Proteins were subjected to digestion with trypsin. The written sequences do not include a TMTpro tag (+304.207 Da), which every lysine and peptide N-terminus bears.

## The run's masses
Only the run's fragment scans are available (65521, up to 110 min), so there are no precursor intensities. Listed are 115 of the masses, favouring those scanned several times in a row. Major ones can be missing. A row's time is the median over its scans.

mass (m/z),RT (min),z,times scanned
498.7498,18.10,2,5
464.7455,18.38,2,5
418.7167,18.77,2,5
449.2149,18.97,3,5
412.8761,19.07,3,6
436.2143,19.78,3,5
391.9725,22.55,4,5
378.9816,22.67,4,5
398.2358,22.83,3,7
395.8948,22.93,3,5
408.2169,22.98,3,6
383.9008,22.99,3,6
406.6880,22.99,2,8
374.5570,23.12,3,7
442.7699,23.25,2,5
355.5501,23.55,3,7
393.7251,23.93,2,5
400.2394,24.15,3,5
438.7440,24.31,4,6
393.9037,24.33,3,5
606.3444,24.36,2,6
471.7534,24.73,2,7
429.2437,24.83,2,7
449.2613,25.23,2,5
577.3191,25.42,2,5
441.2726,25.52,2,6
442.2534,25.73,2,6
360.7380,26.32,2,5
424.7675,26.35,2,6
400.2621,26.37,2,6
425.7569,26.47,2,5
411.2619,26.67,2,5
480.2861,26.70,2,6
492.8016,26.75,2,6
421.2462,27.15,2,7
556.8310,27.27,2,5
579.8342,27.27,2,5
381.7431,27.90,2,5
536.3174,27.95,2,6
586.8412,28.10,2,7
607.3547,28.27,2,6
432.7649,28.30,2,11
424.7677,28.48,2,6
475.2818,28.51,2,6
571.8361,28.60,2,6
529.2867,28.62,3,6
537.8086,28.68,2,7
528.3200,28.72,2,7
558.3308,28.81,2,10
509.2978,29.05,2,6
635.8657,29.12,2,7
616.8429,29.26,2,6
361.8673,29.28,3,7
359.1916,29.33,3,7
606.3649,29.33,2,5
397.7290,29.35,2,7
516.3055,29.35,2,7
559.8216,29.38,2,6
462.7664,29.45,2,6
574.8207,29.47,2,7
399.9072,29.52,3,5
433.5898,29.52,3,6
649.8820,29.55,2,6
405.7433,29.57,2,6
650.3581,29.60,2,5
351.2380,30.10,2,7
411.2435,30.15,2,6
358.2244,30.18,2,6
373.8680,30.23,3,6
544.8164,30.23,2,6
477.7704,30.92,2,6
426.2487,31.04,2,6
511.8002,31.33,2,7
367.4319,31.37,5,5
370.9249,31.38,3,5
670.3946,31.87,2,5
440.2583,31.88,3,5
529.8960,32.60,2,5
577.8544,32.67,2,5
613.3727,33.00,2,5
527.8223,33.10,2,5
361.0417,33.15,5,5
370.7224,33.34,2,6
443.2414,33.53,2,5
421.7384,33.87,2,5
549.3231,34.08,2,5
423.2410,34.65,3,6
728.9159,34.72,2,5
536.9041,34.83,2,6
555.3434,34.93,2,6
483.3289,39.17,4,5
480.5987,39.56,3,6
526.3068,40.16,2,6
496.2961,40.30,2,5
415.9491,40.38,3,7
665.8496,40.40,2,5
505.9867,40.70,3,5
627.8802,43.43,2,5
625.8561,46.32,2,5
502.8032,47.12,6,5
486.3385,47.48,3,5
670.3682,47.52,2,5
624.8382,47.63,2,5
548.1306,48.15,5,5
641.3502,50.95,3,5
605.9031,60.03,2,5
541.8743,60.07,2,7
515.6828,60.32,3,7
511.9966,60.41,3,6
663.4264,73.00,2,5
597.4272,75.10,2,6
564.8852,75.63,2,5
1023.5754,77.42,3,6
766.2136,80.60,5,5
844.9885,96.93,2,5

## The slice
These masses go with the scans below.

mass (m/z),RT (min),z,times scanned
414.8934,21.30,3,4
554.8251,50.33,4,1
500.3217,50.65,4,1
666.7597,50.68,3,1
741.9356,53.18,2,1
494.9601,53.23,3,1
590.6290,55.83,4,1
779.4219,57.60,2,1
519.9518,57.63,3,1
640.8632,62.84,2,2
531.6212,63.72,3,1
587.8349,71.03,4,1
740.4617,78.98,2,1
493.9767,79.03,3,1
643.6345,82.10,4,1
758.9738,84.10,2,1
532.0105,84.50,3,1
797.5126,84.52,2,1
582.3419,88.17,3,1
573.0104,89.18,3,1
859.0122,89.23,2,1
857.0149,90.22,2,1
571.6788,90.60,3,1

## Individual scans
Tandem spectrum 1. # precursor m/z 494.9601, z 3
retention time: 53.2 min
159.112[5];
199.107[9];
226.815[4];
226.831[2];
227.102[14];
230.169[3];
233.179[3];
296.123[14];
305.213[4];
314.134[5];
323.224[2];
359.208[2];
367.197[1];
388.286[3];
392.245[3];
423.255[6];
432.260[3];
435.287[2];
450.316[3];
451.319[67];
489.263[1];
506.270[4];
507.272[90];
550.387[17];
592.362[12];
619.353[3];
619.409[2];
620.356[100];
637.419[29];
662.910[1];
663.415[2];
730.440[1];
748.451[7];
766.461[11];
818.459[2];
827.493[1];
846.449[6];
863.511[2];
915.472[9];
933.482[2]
Hits:
1. SDLPESVK | 0.99
Ion assignments:
451.319,y1
550.387,y2
637.419,y3
766.461,y4
863.511,y5
432.260,y5++
392.245,b1
507.272,b2
620.356,b3
846.449,b5
933.482,b6
619.409,y3-H2O
748.451,y4-H2O
423.255,y5-H2O++
489.263,b2-H2O
915.472,b6-H2O
592.362,a3
818.459,a5
199.107,int. PE-CO
227.102,int. PE
296.123,int. PES-H2O
314.134,int. PES
305.213,cleaved tag

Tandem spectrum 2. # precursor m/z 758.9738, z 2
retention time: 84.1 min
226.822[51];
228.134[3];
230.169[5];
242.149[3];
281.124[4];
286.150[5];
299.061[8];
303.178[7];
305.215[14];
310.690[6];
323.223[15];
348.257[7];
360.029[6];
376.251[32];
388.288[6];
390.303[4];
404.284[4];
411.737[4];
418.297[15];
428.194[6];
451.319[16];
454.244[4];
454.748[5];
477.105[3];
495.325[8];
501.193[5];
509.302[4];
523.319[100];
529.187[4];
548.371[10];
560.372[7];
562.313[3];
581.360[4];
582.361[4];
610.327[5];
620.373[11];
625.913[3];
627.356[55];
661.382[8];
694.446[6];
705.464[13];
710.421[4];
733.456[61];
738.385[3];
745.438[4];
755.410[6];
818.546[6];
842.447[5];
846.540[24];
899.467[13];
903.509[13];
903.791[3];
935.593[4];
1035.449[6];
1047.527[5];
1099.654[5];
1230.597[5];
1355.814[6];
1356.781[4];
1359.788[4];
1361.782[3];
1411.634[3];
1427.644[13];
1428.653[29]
Hits:
1. IYLLQMK | 0.90
Ion assignments:
451.319,y1
582.361,y2
710.421,y3
1099.654,y6
418.297,b1
581.360,b2
694.446,b3
935.593,b5
390.303,a1
305.215,cleaved tag

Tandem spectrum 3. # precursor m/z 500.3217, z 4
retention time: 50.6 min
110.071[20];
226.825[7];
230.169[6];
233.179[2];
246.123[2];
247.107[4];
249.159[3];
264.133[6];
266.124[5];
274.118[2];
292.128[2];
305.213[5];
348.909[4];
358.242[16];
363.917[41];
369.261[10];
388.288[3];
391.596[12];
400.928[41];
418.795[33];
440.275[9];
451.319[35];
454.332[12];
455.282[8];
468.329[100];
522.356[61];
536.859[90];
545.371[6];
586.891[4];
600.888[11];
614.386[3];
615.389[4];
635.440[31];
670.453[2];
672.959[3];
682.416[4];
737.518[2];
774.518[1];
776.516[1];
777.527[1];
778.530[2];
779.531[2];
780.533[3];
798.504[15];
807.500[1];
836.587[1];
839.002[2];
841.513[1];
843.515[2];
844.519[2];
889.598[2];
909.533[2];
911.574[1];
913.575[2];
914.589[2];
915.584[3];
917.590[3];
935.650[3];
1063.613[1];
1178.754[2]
Hits:
1. KVVHQYLAK | 0.99
Ion assignments:
451.319,y1
522.356,y2
635.440,y3
798.504,y4
1063.613,y6
737.518,b1
369.261,b1++
836.587,b2
418.795,b2++
935.650,b3
468.329,b3++
536.859,b4++
358.242,b4+++
600.888,b5++
400.928,b5+++
682.416,b6++
455.282,b6+++
909.533,y5-NH3
264.133,int. QY-CO
266.124,int. HQ
292.128,int. QY
110.071,Imm-H
305.213,cleaved tag

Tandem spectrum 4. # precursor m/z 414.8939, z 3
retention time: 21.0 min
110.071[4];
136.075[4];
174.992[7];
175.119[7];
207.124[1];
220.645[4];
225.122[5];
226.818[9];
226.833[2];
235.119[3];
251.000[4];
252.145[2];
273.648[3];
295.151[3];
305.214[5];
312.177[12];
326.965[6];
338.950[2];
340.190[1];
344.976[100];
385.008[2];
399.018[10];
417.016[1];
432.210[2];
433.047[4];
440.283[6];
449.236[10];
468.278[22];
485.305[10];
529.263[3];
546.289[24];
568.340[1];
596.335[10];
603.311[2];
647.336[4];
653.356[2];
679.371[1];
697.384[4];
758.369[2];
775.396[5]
Hits:
1. YQTPHHR | 0.99
Ion assignments:
175.119,y1
312.177,y2
449.236,y3
225.122,y3++
546.289,y4
273.648,y4++
647.336,y5
775.396,y6
468.278,b1
596.335,b2
697.384,b3
295.151,y2-NH3
432.210,y3-NH3
529.263,y4-NH3
758.369,y6-NH3
679.371,b3-H2O
440.283,a1
568.340,a2
207.124,int. PH-CO
235.119,int. PH
110.071,Imm-H
136.075,Imm-Y
305.214,cleaved tag

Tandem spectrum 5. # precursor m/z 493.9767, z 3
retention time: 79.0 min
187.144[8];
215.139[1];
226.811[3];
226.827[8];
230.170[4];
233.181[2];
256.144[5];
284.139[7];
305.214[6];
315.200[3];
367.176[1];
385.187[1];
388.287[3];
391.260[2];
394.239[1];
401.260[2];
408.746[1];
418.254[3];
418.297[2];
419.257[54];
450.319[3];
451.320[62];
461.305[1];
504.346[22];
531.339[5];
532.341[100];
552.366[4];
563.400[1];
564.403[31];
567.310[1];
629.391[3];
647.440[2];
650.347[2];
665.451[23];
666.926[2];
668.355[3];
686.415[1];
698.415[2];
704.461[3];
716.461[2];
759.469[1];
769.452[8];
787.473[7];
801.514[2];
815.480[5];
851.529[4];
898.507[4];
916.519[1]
Hits:
1. NLPWTLK | 0.99
Ion assignments:
451.320,y1
564.403,y2
665.451,y3
851.529,y4
531.339,y6++
419.257,b1
532.341,b2
629.391,b3
815.480,b4
916.519,b5
647.440,y3-H2O
898.507,b5-H2O
391.260,a1
504.346,a2
787.473,a4
187.144,int. TL-CO
215.139,int. TL
256.144,int. PW-CO
284.139,int. PW
367.176,int. PWT-H2O
385.187,int. PWT
305.214,cleaved tag

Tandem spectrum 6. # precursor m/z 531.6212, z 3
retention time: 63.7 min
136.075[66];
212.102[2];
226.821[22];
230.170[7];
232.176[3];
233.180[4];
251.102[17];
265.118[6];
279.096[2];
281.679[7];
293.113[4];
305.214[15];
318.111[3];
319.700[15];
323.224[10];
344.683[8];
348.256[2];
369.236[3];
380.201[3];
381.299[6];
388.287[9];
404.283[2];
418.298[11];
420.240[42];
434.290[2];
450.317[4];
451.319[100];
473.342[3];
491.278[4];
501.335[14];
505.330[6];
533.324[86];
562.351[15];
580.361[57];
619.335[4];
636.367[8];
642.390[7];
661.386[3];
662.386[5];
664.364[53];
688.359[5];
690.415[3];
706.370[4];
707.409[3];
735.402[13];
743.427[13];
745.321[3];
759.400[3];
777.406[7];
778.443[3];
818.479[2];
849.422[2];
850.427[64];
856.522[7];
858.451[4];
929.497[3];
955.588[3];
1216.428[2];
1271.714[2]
Hits:
1. DLMADYEK | 0.99
Ion assignments:
451.319,y1
580.361,y2
743.427,y3
858.451,y4
420.240,b1
533.324,b2
664.364,b3
735.402,b4
850.427,b5
434.290,y1-NH3
562.351,y2-H2O
281.679,y2-H2O++
505.330,a2
636.367,a3
707.409,a4
251.102,int. DY-CO
265.118,int. YE-CO
279.096,int. DY
293.113,int. YE
318.111,int. MAD
136.075,Imm-Y
305.214,cleaved tag

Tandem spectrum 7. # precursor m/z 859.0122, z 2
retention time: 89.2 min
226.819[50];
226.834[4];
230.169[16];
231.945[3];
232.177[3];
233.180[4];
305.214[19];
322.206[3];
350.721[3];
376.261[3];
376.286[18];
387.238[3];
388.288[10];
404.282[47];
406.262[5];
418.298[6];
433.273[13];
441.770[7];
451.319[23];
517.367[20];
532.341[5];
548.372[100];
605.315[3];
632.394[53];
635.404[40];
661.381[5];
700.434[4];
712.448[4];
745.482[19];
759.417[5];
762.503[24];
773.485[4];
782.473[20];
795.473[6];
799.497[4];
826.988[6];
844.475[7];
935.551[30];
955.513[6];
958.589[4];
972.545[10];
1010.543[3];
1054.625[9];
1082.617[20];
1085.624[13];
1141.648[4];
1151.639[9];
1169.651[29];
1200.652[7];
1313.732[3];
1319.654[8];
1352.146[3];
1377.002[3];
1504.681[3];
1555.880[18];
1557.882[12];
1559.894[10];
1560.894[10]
Hits:
1. VIDLW[Trp->Kynurenin]FSPK | 0.90
Ion assignments:
451.319,y1
548.372,y2
635.404,y3
782.473,y4
972.545,y5
1085.624,y6
1200.652,y7
1313.732,y8
404.282,b1
517.367,b2
632.394,b3
745.482,b4
935.551,b5
1082.617,b6
1169.651,b7
955.513,y5-NH3
1151.639,b7-H2O
376.286,a1
1054.625,a6
305.214,cleaved tag

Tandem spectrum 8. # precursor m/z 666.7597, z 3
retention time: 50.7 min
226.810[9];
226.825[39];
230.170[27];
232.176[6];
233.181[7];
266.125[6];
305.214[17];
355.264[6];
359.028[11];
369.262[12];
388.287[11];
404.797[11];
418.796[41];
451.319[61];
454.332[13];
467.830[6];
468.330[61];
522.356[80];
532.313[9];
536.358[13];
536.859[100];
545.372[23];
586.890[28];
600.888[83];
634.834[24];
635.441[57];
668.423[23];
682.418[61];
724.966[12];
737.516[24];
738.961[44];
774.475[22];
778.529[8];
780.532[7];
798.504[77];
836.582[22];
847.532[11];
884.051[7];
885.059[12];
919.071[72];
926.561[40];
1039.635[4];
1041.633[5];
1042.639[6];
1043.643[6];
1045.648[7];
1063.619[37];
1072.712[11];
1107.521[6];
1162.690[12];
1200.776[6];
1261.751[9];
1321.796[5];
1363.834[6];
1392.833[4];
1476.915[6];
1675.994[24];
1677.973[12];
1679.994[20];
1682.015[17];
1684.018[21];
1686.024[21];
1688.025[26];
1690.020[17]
The same neutral mass as scan 3, at another charge and at about the same time. The peaks in common include that scan's b4++, b5++, b6++, y1, y2, y3, y4 and y6.
Hits:
1. KVVHQYLAK | 0.99
Ion assignments:
451.319,y1
522.356,y2
635.441,y3
798.504,y4
926.561,y5
1063.619,y6
532.313,y6++
1162.690,y7
1261.751,y8
737.516,b1
369.262,b1++
836.582,b2
418.796,b2++
468.330,b3++
1072.712,b4
536.859,b4++
1200.776,b5
600.888,b5++
1363.834,b6
682.418,b6++
1476.915,b7
738.961,b7++
774.475,b8++
266.125,int. HQ
305.214,cleaved tag

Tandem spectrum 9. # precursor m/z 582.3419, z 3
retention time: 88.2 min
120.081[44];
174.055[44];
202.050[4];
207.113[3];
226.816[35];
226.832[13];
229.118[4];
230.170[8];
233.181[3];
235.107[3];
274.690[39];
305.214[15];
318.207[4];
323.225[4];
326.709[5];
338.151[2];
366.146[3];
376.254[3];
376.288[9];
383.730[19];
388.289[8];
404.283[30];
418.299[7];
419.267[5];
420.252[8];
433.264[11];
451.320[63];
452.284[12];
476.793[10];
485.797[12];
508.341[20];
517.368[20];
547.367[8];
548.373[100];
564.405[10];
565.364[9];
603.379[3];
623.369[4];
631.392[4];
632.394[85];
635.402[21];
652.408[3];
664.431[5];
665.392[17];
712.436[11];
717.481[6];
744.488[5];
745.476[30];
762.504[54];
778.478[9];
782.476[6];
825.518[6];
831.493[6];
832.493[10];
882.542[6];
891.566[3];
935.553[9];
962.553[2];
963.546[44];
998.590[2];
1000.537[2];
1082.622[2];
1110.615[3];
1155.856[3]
Against scan 7, this peptide measures about 27.99 Da heavier. Recurring here: that scan's b1, b2, b3, b4, y1, y2, y3 and y4. Shifted by that mass: scan 7's b5 to 963.546, b6 to 1110.615, y5 to 1000.537.
Hits:
1. VIDLW[Dioxidation]FSPK | 0.90
Ion assignments:
451.320,y1
548.373,y2
274.690,y2++
635.402,y3
318.207,y3++
782.476,y4
1000.537,y5
404.283,b1
517.368,b2
632.394,b3
745.476,b4
963.546,b5
1110.615,b6
376.288,a1
717.481,a4
935.553,a5
1082.622,a6
207.113,int. FS-CO
229.118,int. ID
235.107,int. FS
338.151,int. W[Dioxidation]F-CO
366.146,int. W[Dioxidation]F
120.081,Imm-F
305.214,cleaved tag

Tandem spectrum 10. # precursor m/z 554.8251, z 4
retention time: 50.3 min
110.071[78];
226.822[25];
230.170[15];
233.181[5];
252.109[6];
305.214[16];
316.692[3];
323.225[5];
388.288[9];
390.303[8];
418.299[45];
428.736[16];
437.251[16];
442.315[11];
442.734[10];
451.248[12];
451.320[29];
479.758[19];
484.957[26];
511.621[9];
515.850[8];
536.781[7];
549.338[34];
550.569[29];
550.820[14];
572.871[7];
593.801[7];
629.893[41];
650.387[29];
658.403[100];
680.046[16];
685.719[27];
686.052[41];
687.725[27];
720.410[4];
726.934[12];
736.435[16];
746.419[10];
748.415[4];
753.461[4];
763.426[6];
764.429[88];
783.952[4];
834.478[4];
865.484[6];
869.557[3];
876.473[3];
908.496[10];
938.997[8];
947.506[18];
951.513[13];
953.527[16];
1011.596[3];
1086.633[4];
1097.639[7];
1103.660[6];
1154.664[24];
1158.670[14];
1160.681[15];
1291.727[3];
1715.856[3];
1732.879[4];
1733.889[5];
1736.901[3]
Hits:
1. LMTNHGGGNFKK | 0.99
Ion assignments:
451.320,y1
442.315,y2++
515.850,y3++
572.871,y4++
629.893,y6++
658.403,y7++
726.934,y8++
484.957,y8+++
783.952,y9++
834.478,y10++
418.299,b1
549.338,b2
650.387,b3
764.429,b4
451.248,b5++
479.758,b6++
536.781,b8++
593.801,b9++
746.419,b4-H2O
442.734,b5-NH3++
390.303,a1
736.435,a4
550.569,precursor-NH3++++
252.109,int. NH
110.071,Imm-H
305.214,cleaved tag
550.820,precursor-NH3++++ isotope

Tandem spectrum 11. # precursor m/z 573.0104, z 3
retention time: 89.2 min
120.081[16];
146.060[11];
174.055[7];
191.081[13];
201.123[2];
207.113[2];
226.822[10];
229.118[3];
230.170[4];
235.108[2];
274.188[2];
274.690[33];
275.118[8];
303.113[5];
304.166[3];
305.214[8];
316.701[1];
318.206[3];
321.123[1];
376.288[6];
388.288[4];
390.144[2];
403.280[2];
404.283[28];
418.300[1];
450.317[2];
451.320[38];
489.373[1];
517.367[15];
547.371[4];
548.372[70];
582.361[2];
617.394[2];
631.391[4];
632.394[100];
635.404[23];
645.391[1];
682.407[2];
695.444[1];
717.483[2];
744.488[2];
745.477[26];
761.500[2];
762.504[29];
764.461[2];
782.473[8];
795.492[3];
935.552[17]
The same neutral mass as scan 7, at another charge and at about the same time. Recurring here: that scan's b2, b3, b4, b5, y1, y2, y3 and y4.
Hits:
1. VIDLW[Trp->Kynurenin]FSPK | 0.90
Ion assignments:
451.320,y1
548.372,y2
274.690,y2++
635.404,y3
318.206,y3++
782.473,y4
404.283,b1
517.367,b2
632.394,b3
745.477,b4
935.552,b5
617.394,y3-H2O
764.461,y4-H2O
376.288,a1
489.373,a2
717.483,a4
201.123,int. ID-CO
207.113,int. FS-CO
229.118,int. ID
235.108,int. FS
304.166,int. LW[Trp->Kynurenin]
120.081,Imm-F
305.214,cleaved tag

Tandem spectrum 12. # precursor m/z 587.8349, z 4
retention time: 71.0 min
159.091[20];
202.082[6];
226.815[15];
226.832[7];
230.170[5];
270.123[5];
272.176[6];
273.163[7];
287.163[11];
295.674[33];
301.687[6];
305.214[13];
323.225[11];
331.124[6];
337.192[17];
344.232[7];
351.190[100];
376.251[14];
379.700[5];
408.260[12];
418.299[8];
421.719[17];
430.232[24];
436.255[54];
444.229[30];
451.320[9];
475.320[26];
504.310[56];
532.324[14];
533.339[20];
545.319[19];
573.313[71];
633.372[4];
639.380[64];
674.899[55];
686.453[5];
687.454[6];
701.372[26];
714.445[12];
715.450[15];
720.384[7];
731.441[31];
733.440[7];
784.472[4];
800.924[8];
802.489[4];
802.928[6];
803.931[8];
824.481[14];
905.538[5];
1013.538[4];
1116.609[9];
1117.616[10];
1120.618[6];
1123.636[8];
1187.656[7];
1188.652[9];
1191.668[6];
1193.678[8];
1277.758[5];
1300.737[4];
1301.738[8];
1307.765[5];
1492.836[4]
Hits:
1. MHQWIAPDKTPFLR | 0.99
Ion assignments:
532.324,y4
633.372,y5
533.339,y6++
1277.758,y8
639.380,y8++
674.899,y9++
731.441,y10++
824.481,y11++
436.255,b1
573.313,b2
287.163,b2++
701.372,b3
351.190,b3++
444.229,b4++
408.260,a1
545.319,a2
159.091,Imm-W
305.214,cleaved tag

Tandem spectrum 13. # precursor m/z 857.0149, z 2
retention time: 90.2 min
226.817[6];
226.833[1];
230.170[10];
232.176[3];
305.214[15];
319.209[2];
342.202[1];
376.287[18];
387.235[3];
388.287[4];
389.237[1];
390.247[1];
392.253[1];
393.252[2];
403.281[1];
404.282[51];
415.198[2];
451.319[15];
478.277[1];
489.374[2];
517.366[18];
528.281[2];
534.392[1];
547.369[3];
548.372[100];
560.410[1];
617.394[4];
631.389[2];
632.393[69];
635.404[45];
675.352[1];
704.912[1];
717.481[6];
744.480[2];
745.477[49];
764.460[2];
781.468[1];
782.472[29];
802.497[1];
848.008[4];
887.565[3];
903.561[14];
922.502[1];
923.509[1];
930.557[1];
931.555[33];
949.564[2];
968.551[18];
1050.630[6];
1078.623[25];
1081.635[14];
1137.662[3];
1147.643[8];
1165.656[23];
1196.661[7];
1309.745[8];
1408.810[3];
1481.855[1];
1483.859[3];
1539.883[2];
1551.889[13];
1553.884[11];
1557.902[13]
Compared with scan 11, this peptide measures about 3.99 Da lighter. Recurring here: that scan's b1, b2, b3, b4, y1, y2, y3 and y4. Moved by the same mass: that scan's b5 to 931.555.
Hits:
1. VIDLWFSPK | 0.99
Ion assignments:
451.319,y1
548.372,y2
635.404,y3
782.472,y4
968.551,y5
1081.635,y6
1196.661,y7
1309.745,y8
404.282,b1
517.366,b2
632.393,b3
745.477,b4
931.555,b5
1078.623,b6
1165.656,b7
617.394,y3-H2O
764.460,y4-H2O
1147.643,b7-H2O
376.287,a1
489.374,a2
717.481,a4
903.561,a5
1050.630,a6
1137.662,a7
848.008,precursor-H2O++
342.202,int. IDL
415.198,int. DLW
528.281,int. IDLW
305.214,cleaved tag

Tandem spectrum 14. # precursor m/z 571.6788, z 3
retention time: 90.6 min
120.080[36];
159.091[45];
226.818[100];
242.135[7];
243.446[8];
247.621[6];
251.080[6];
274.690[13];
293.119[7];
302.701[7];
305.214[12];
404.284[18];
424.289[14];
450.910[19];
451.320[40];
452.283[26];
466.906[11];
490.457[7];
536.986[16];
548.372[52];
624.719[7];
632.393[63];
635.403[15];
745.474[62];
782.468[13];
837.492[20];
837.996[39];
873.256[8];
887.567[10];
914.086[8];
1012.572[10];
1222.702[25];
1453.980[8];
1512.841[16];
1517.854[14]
The same neutral mass as scan 13, at another charge and at about the same time. Recurring here: scan 13's b1, b3, b4, y1, y2, y3 and y4.
Hits:
1. VIDLWFSPK | 0.99
Ion assignments:
451.320,y1
548.372,y2
274.690,y2++
635.403,y3
782.468,y4
404.284,b1
632.393,b3
745.474,b4
120.080,Imm-F
159.091,Imm-W
305.214,cleaved tag

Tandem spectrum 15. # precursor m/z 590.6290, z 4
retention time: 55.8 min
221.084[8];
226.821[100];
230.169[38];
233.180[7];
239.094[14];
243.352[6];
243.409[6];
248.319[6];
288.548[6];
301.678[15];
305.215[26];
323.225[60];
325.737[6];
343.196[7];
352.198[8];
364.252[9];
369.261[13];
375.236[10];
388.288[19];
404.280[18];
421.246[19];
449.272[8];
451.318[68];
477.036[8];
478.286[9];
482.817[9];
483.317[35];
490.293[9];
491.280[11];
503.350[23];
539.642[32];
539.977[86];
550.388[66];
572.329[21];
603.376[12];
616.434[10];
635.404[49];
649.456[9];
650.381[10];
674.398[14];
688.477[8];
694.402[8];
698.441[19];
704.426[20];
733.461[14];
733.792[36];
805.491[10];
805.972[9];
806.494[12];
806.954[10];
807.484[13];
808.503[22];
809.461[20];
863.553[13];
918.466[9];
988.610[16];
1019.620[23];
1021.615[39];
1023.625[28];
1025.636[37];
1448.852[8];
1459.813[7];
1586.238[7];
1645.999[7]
Hits: unassigned

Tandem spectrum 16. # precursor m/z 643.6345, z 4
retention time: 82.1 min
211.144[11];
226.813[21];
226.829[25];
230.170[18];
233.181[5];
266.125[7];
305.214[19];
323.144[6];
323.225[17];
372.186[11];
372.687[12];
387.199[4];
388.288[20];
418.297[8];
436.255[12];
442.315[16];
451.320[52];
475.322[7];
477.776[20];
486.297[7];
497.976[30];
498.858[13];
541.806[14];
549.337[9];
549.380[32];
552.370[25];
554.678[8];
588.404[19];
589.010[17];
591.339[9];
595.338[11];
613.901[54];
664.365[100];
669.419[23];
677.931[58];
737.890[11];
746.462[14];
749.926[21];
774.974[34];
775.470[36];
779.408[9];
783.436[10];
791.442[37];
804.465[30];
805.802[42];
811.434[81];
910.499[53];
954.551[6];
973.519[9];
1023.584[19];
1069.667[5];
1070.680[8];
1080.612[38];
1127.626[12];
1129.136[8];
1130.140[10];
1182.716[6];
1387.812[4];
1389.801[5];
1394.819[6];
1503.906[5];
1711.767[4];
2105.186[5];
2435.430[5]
Hits:
1. MLDFVLGHQETIKK | 0.99
Ion assignments:
451.320,y1
442.315,y2++
498.858,y3++
549.380,y4++
613.901,y5++
677.931,y6++
746.462,y7++
497.976,y7+++
774.974,y8++
554.678,y9+++
436.255,b1
549.337,b2
664.365,b3
811.434,b4
910.499,b5
1023.584,b6
1080.612,b7
737.890,b10++
669.419,y6-NH3++
779.408,b11-H2O++
783.436,a4
266.125,int. HQ
323.144,int. GHQ
305.214,cleaved tag
775.470,y8++ isotope

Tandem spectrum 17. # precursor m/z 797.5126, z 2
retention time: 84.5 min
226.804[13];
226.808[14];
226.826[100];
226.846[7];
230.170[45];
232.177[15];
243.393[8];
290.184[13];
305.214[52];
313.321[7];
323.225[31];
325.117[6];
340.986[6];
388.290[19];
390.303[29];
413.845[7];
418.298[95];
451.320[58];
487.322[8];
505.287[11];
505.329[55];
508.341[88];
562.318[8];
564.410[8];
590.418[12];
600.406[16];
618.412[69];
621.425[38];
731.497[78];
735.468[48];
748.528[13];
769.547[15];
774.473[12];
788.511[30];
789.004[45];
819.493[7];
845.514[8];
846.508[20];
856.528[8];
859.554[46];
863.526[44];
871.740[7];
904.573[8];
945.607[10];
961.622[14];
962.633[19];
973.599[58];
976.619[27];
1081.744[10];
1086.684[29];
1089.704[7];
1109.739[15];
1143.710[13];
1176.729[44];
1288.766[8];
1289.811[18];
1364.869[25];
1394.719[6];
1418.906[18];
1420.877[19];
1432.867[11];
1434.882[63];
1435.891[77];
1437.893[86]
Hits:
1. LSLLQNLGK | 0.99
Ion assignments:
451.320,y1
508.341,y2
621.425,y3
735.468,y4
863.526,y5
976.619,y6
1176.729,y8
418.298,b1
505.329,b2
618.412,b3
731.497,b4
859.554,b5
973.599,b6
1086.684,b7
1143.710,b8
487.322,b2-H2O
600.406,b3-H2O
390.303,a1
590.418,a3
945.607,a6
788.511,precursor-H2O++
789.004,precursor-NH3++
305.214,cleaved tag

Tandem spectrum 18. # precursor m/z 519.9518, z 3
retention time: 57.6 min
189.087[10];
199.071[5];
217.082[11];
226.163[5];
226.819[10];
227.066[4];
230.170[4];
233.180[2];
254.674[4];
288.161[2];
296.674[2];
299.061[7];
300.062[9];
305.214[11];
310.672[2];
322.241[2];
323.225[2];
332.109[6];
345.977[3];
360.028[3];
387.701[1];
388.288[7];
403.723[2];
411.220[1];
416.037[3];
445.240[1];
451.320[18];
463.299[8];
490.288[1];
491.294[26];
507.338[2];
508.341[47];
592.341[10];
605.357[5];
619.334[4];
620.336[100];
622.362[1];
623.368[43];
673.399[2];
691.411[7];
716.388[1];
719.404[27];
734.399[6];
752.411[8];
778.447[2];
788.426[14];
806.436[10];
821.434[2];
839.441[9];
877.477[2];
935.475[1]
Hits:
1. WEVSEDGK | 0.99
Ion assignments:
451.320,y1
226.163,y1++
508.341,y2
254.674,y2++
623.368,y3
752.411,y4
839.441,y5
491.294,b1
620.336,b2
719.404,b3
806.436,b4
935.475,b5
605.357,y3-H2O
734.399,y4-H2O
821.434,y5-H2O
411.220,y5-H2O++
788.426,b4-H2O
463.299,a1
592.341,a2
691.411,a3
778.447,a4
189.087,int. SE-CO
199.071,int. SE-H2O
217.082,int. SE
332.109,int. SED
305.214,cleaved tag

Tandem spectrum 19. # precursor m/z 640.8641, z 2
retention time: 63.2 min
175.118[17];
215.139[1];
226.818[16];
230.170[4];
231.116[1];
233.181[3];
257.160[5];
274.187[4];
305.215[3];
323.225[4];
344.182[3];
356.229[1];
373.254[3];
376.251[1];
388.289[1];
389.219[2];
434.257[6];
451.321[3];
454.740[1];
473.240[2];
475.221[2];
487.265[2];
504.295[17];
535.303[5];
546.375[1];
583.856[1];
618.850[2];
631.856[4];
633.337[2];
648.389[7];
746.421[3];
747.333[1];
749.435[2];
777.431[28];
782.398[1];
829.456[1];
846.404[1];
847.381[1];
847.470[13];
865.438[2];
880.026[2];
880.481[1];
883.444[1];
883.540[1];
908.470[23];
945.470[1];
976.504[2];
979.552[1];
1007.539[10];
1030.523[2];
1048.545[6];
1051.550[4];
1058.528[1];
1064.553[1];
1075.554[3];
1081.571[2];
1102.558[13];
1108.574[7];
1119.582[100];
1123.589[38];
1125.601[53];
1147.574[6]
Hits:
1. ETLEMVVR | 0.99
Ion assignments:
175.118,y1
274.187,y2
373.254,y3
504.295,y4
633.337,y5
746.421,y6
847.470,y7
434.257,b1
535.303,b2
648.389,b3
777.431,b4
908.470,b5
1007.539,b6
257.160,y2-NH3
356.229,y3-NH3
487.265,y4-NH3
829.456,y7-H2O
749.435,a4
880.481,a5
631.856,precursor-H2O++
344.182,int. TLE
473.240,int. LEMV
475.221,int. TLEM
305.215,cleaved tag

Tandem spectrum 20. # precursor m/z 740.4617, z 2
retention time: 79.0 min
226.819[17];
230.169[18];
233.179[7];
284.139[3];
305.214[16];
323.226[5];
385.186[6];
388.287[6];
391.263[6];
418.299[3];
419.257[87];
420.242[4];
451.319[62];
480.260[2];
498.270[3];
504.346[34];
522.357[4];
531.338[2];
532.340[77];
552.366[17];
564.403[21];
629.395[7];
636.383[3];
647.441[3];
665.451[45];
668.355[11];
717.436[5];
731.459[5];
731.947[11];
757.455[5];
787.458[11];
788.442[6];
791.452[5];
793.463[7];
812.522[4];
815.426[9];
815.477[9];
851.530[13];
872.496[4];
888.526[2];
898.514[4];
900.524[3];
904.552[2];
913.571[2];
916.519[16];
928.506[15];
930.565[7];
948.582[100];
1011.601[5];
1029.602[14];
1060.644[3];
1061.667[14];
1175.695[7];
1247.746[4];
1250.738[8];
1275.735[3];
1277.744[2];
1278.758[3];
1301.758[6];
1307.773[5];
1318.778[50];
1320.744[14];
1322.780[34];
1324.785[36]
The same neutral mass as scan 5, at another charge and at about the same time. Recurring here: scan 5's b3, b4, b5, y1, y2, y3, y4 and y6++.
Hits:
1. NLPWTLK | 0.99
Ion assignments:
451.319,y1
564.403,y2
665.451,y3
851.530,y4
948.582,y5
1061.667,y6
531.338,y6++
419.257,b1
532.340,b2
629.395,b3
815.477,b4
916.519,b5
1029.602,b6
647.441,y3-H2O
930.565,y5-H2O
898.514,b5-H2O
1011.601,b6-H2O
391.263,a1
504.346,a2
888.526,a5
731.459,precursor-H2O++
731.947,precursor-NH3++
284.139,int. PW
385.186,int. PWT
498.270,int. LPWT
305.214,cleaved tag

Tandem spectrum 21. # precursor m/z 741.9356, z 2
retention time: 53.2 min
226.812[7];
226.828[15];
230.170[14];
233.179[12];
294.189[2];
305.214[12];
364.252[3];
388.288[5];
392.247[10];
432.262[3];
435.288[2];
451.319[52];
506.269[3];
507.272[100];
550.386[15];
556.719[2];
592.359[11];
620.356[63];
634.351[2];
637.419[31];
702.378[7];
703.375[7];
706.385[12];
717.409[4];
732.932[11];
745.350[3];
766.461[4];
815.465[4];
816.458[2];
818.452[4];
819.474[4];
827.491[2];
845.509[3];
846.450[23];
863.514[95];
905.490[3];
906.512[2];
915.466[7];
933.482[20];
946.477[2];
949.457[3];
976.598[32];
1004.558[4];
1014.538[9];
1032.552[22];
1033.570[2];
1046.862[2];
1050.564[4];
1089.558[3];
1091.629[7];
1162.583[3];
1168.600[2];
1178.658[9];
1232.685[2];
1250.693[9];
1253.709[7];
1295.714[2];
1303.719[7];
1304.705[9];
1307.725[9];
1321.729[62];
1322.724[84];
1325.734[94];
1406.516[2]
Same neutral mass as scan 1, at another charge and at about the same time. Recurring here: that scan's b5, b6, y1, y2, y3, y4, y5 and y5++.
Hits:
1. SDLPESVK | 0.99
Ion assignments:
451.319,y1
550.386,y2
637.419,y3
766.461,y4
863.514,y5
432.262,y5++
976.598,y6
1091.629,y7
392.247,b1
507.272,b2
620.356,b3
717.409,b4
846.450,b5
933.482,b6
1032.552,b7
845.509,y5-H2O
915.466,b6-H2O
1014.538,b7-H2O
364.252,a1
592.359,a3
818.452,a5
905.490,a6
1004.558,a7
732.932,precursor-H2O++
305.214,cleaved tag

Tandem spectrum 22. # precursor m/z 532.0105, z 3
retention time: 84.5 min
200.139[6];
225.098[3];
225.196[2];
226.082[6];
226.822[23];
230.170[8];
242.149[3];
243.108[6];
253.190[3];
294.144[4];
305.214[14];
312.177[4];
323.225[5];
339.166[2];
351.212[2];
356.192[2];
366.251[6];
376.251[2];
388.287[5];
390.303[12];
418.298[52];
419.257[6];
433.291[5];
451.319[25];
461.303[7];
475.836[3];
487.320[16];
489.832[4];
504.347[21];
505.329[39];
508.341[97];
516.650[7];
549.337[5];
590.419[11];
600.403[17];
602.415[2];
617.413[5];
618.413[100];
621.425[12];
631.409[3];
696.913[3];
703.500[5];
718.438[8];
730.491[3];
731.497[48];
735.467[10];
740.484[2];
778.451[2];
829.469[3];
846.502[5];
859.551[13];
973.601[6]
The same neutral mass as scan 17, in a different charge state and at about the same time. Recurring here: scan 17's b3, b4, b5, b6, y1, y2, y3 and y4.
Hits:
1. LSLLQNLGK | 0.99
Ion assignments:
451.319,y1
508.341,y2
621.425,y3
735.467,y4
418.298,b1
505.329,b2
618.413,b3
731.497,b4
859.551,b5
973.601,b6
718.438,y4-NH3
846.502,y5-NH3
487.320,b2-H2O
600.403,b3-H2O
390.303,a1
590.419,a3
703.500,a4
242.149,int. LQ
243.108,int. QN
356.192,int. LQN
305.214,cleaved tag

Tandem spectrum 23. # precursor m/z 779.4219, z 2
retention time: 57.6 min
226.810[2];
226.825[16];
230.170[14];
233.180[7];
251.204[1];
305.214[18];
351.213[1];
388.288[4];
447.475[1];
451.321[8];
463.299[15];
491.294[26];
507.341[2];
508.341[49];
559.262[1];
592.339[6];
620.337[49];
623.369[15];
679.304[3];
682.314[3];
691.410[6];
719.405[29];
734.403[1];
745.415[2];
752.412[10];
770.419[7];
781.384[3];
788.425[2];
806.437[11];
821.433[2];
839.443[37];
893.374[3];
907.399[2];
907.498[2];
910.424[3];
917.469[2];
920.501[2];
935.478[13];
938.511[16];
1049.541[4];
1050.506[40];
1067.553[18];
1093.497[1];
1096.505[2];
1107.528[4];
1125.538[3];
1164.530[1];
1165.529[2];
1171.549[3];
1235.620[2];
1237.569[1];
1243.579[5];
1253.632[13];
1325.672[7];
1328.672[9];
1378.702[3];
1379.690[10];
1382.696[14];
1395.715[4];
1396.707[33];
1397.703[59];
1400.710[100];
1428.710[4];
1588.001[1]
Same neutral mass as scan 18, in a different charge state and at about the same time. Recurring here: scan 18's b3, b4, b5, y1, y2, y3, y4 and y5.
Hits:
1. WEVSEDGK | 0.99
Ion assignments:
451.321,y1
508.341,y2
623.369,y3
752.412,y4
839.443,y5
938.511,y6
1067.553,y7
491.294,b1
620.337,b2
719.405,b3
806.437,b4
935.478,b5
1050.506,b6
1107.528,b7
734.403,y4-H2O
821.433,y5-H2O
920.501,y6-H2O
1049.541,y7-H2O
788.425,b4-H2O
917.469,b5-H2O
463.299,a1
592.339,a2
691.410,a3
770.419,precursor-H2O++
305.214,cleaved tag

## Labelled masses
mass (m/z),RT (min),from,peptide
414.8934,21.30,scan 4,YQTPHHR
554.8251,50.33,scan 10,LMTNHGGGNFKK
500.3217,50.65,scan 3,KVVHQYLAK
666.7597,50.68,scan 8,KVVHQYLAK
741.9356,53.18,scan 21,SDLPESVK
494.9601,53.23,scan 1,SDLPESVK
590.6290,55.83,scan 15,unassigned
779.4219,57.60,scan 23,WEVSEDGK
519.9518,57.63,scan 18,WEVSEDGK
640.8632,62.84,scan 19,ETLEMVVR
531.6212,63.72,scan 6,DLMADYEK
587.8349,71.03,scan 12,MHQWIAPDKTPFLR
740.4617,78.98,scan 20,NLPWTLK
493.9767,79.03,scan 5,NLPWTLK
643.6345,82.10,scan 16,MLDFVLGHQETIKK
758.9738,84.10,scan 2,IYLLQMK
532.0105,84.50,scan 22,LSLLQNLGK
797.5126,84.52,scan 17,LSLLQNLGK
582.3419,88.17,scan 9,VIDLW[Dioxidation]FSPK
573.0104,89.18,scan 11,VIDLW[Trp->Kynurenin]FSPK
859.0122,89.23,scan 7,VIDLW[Trp->Kynurenin]FSPK
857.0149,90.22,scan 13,VIDLWFSPK
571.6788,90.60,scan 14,VIDLWFSPK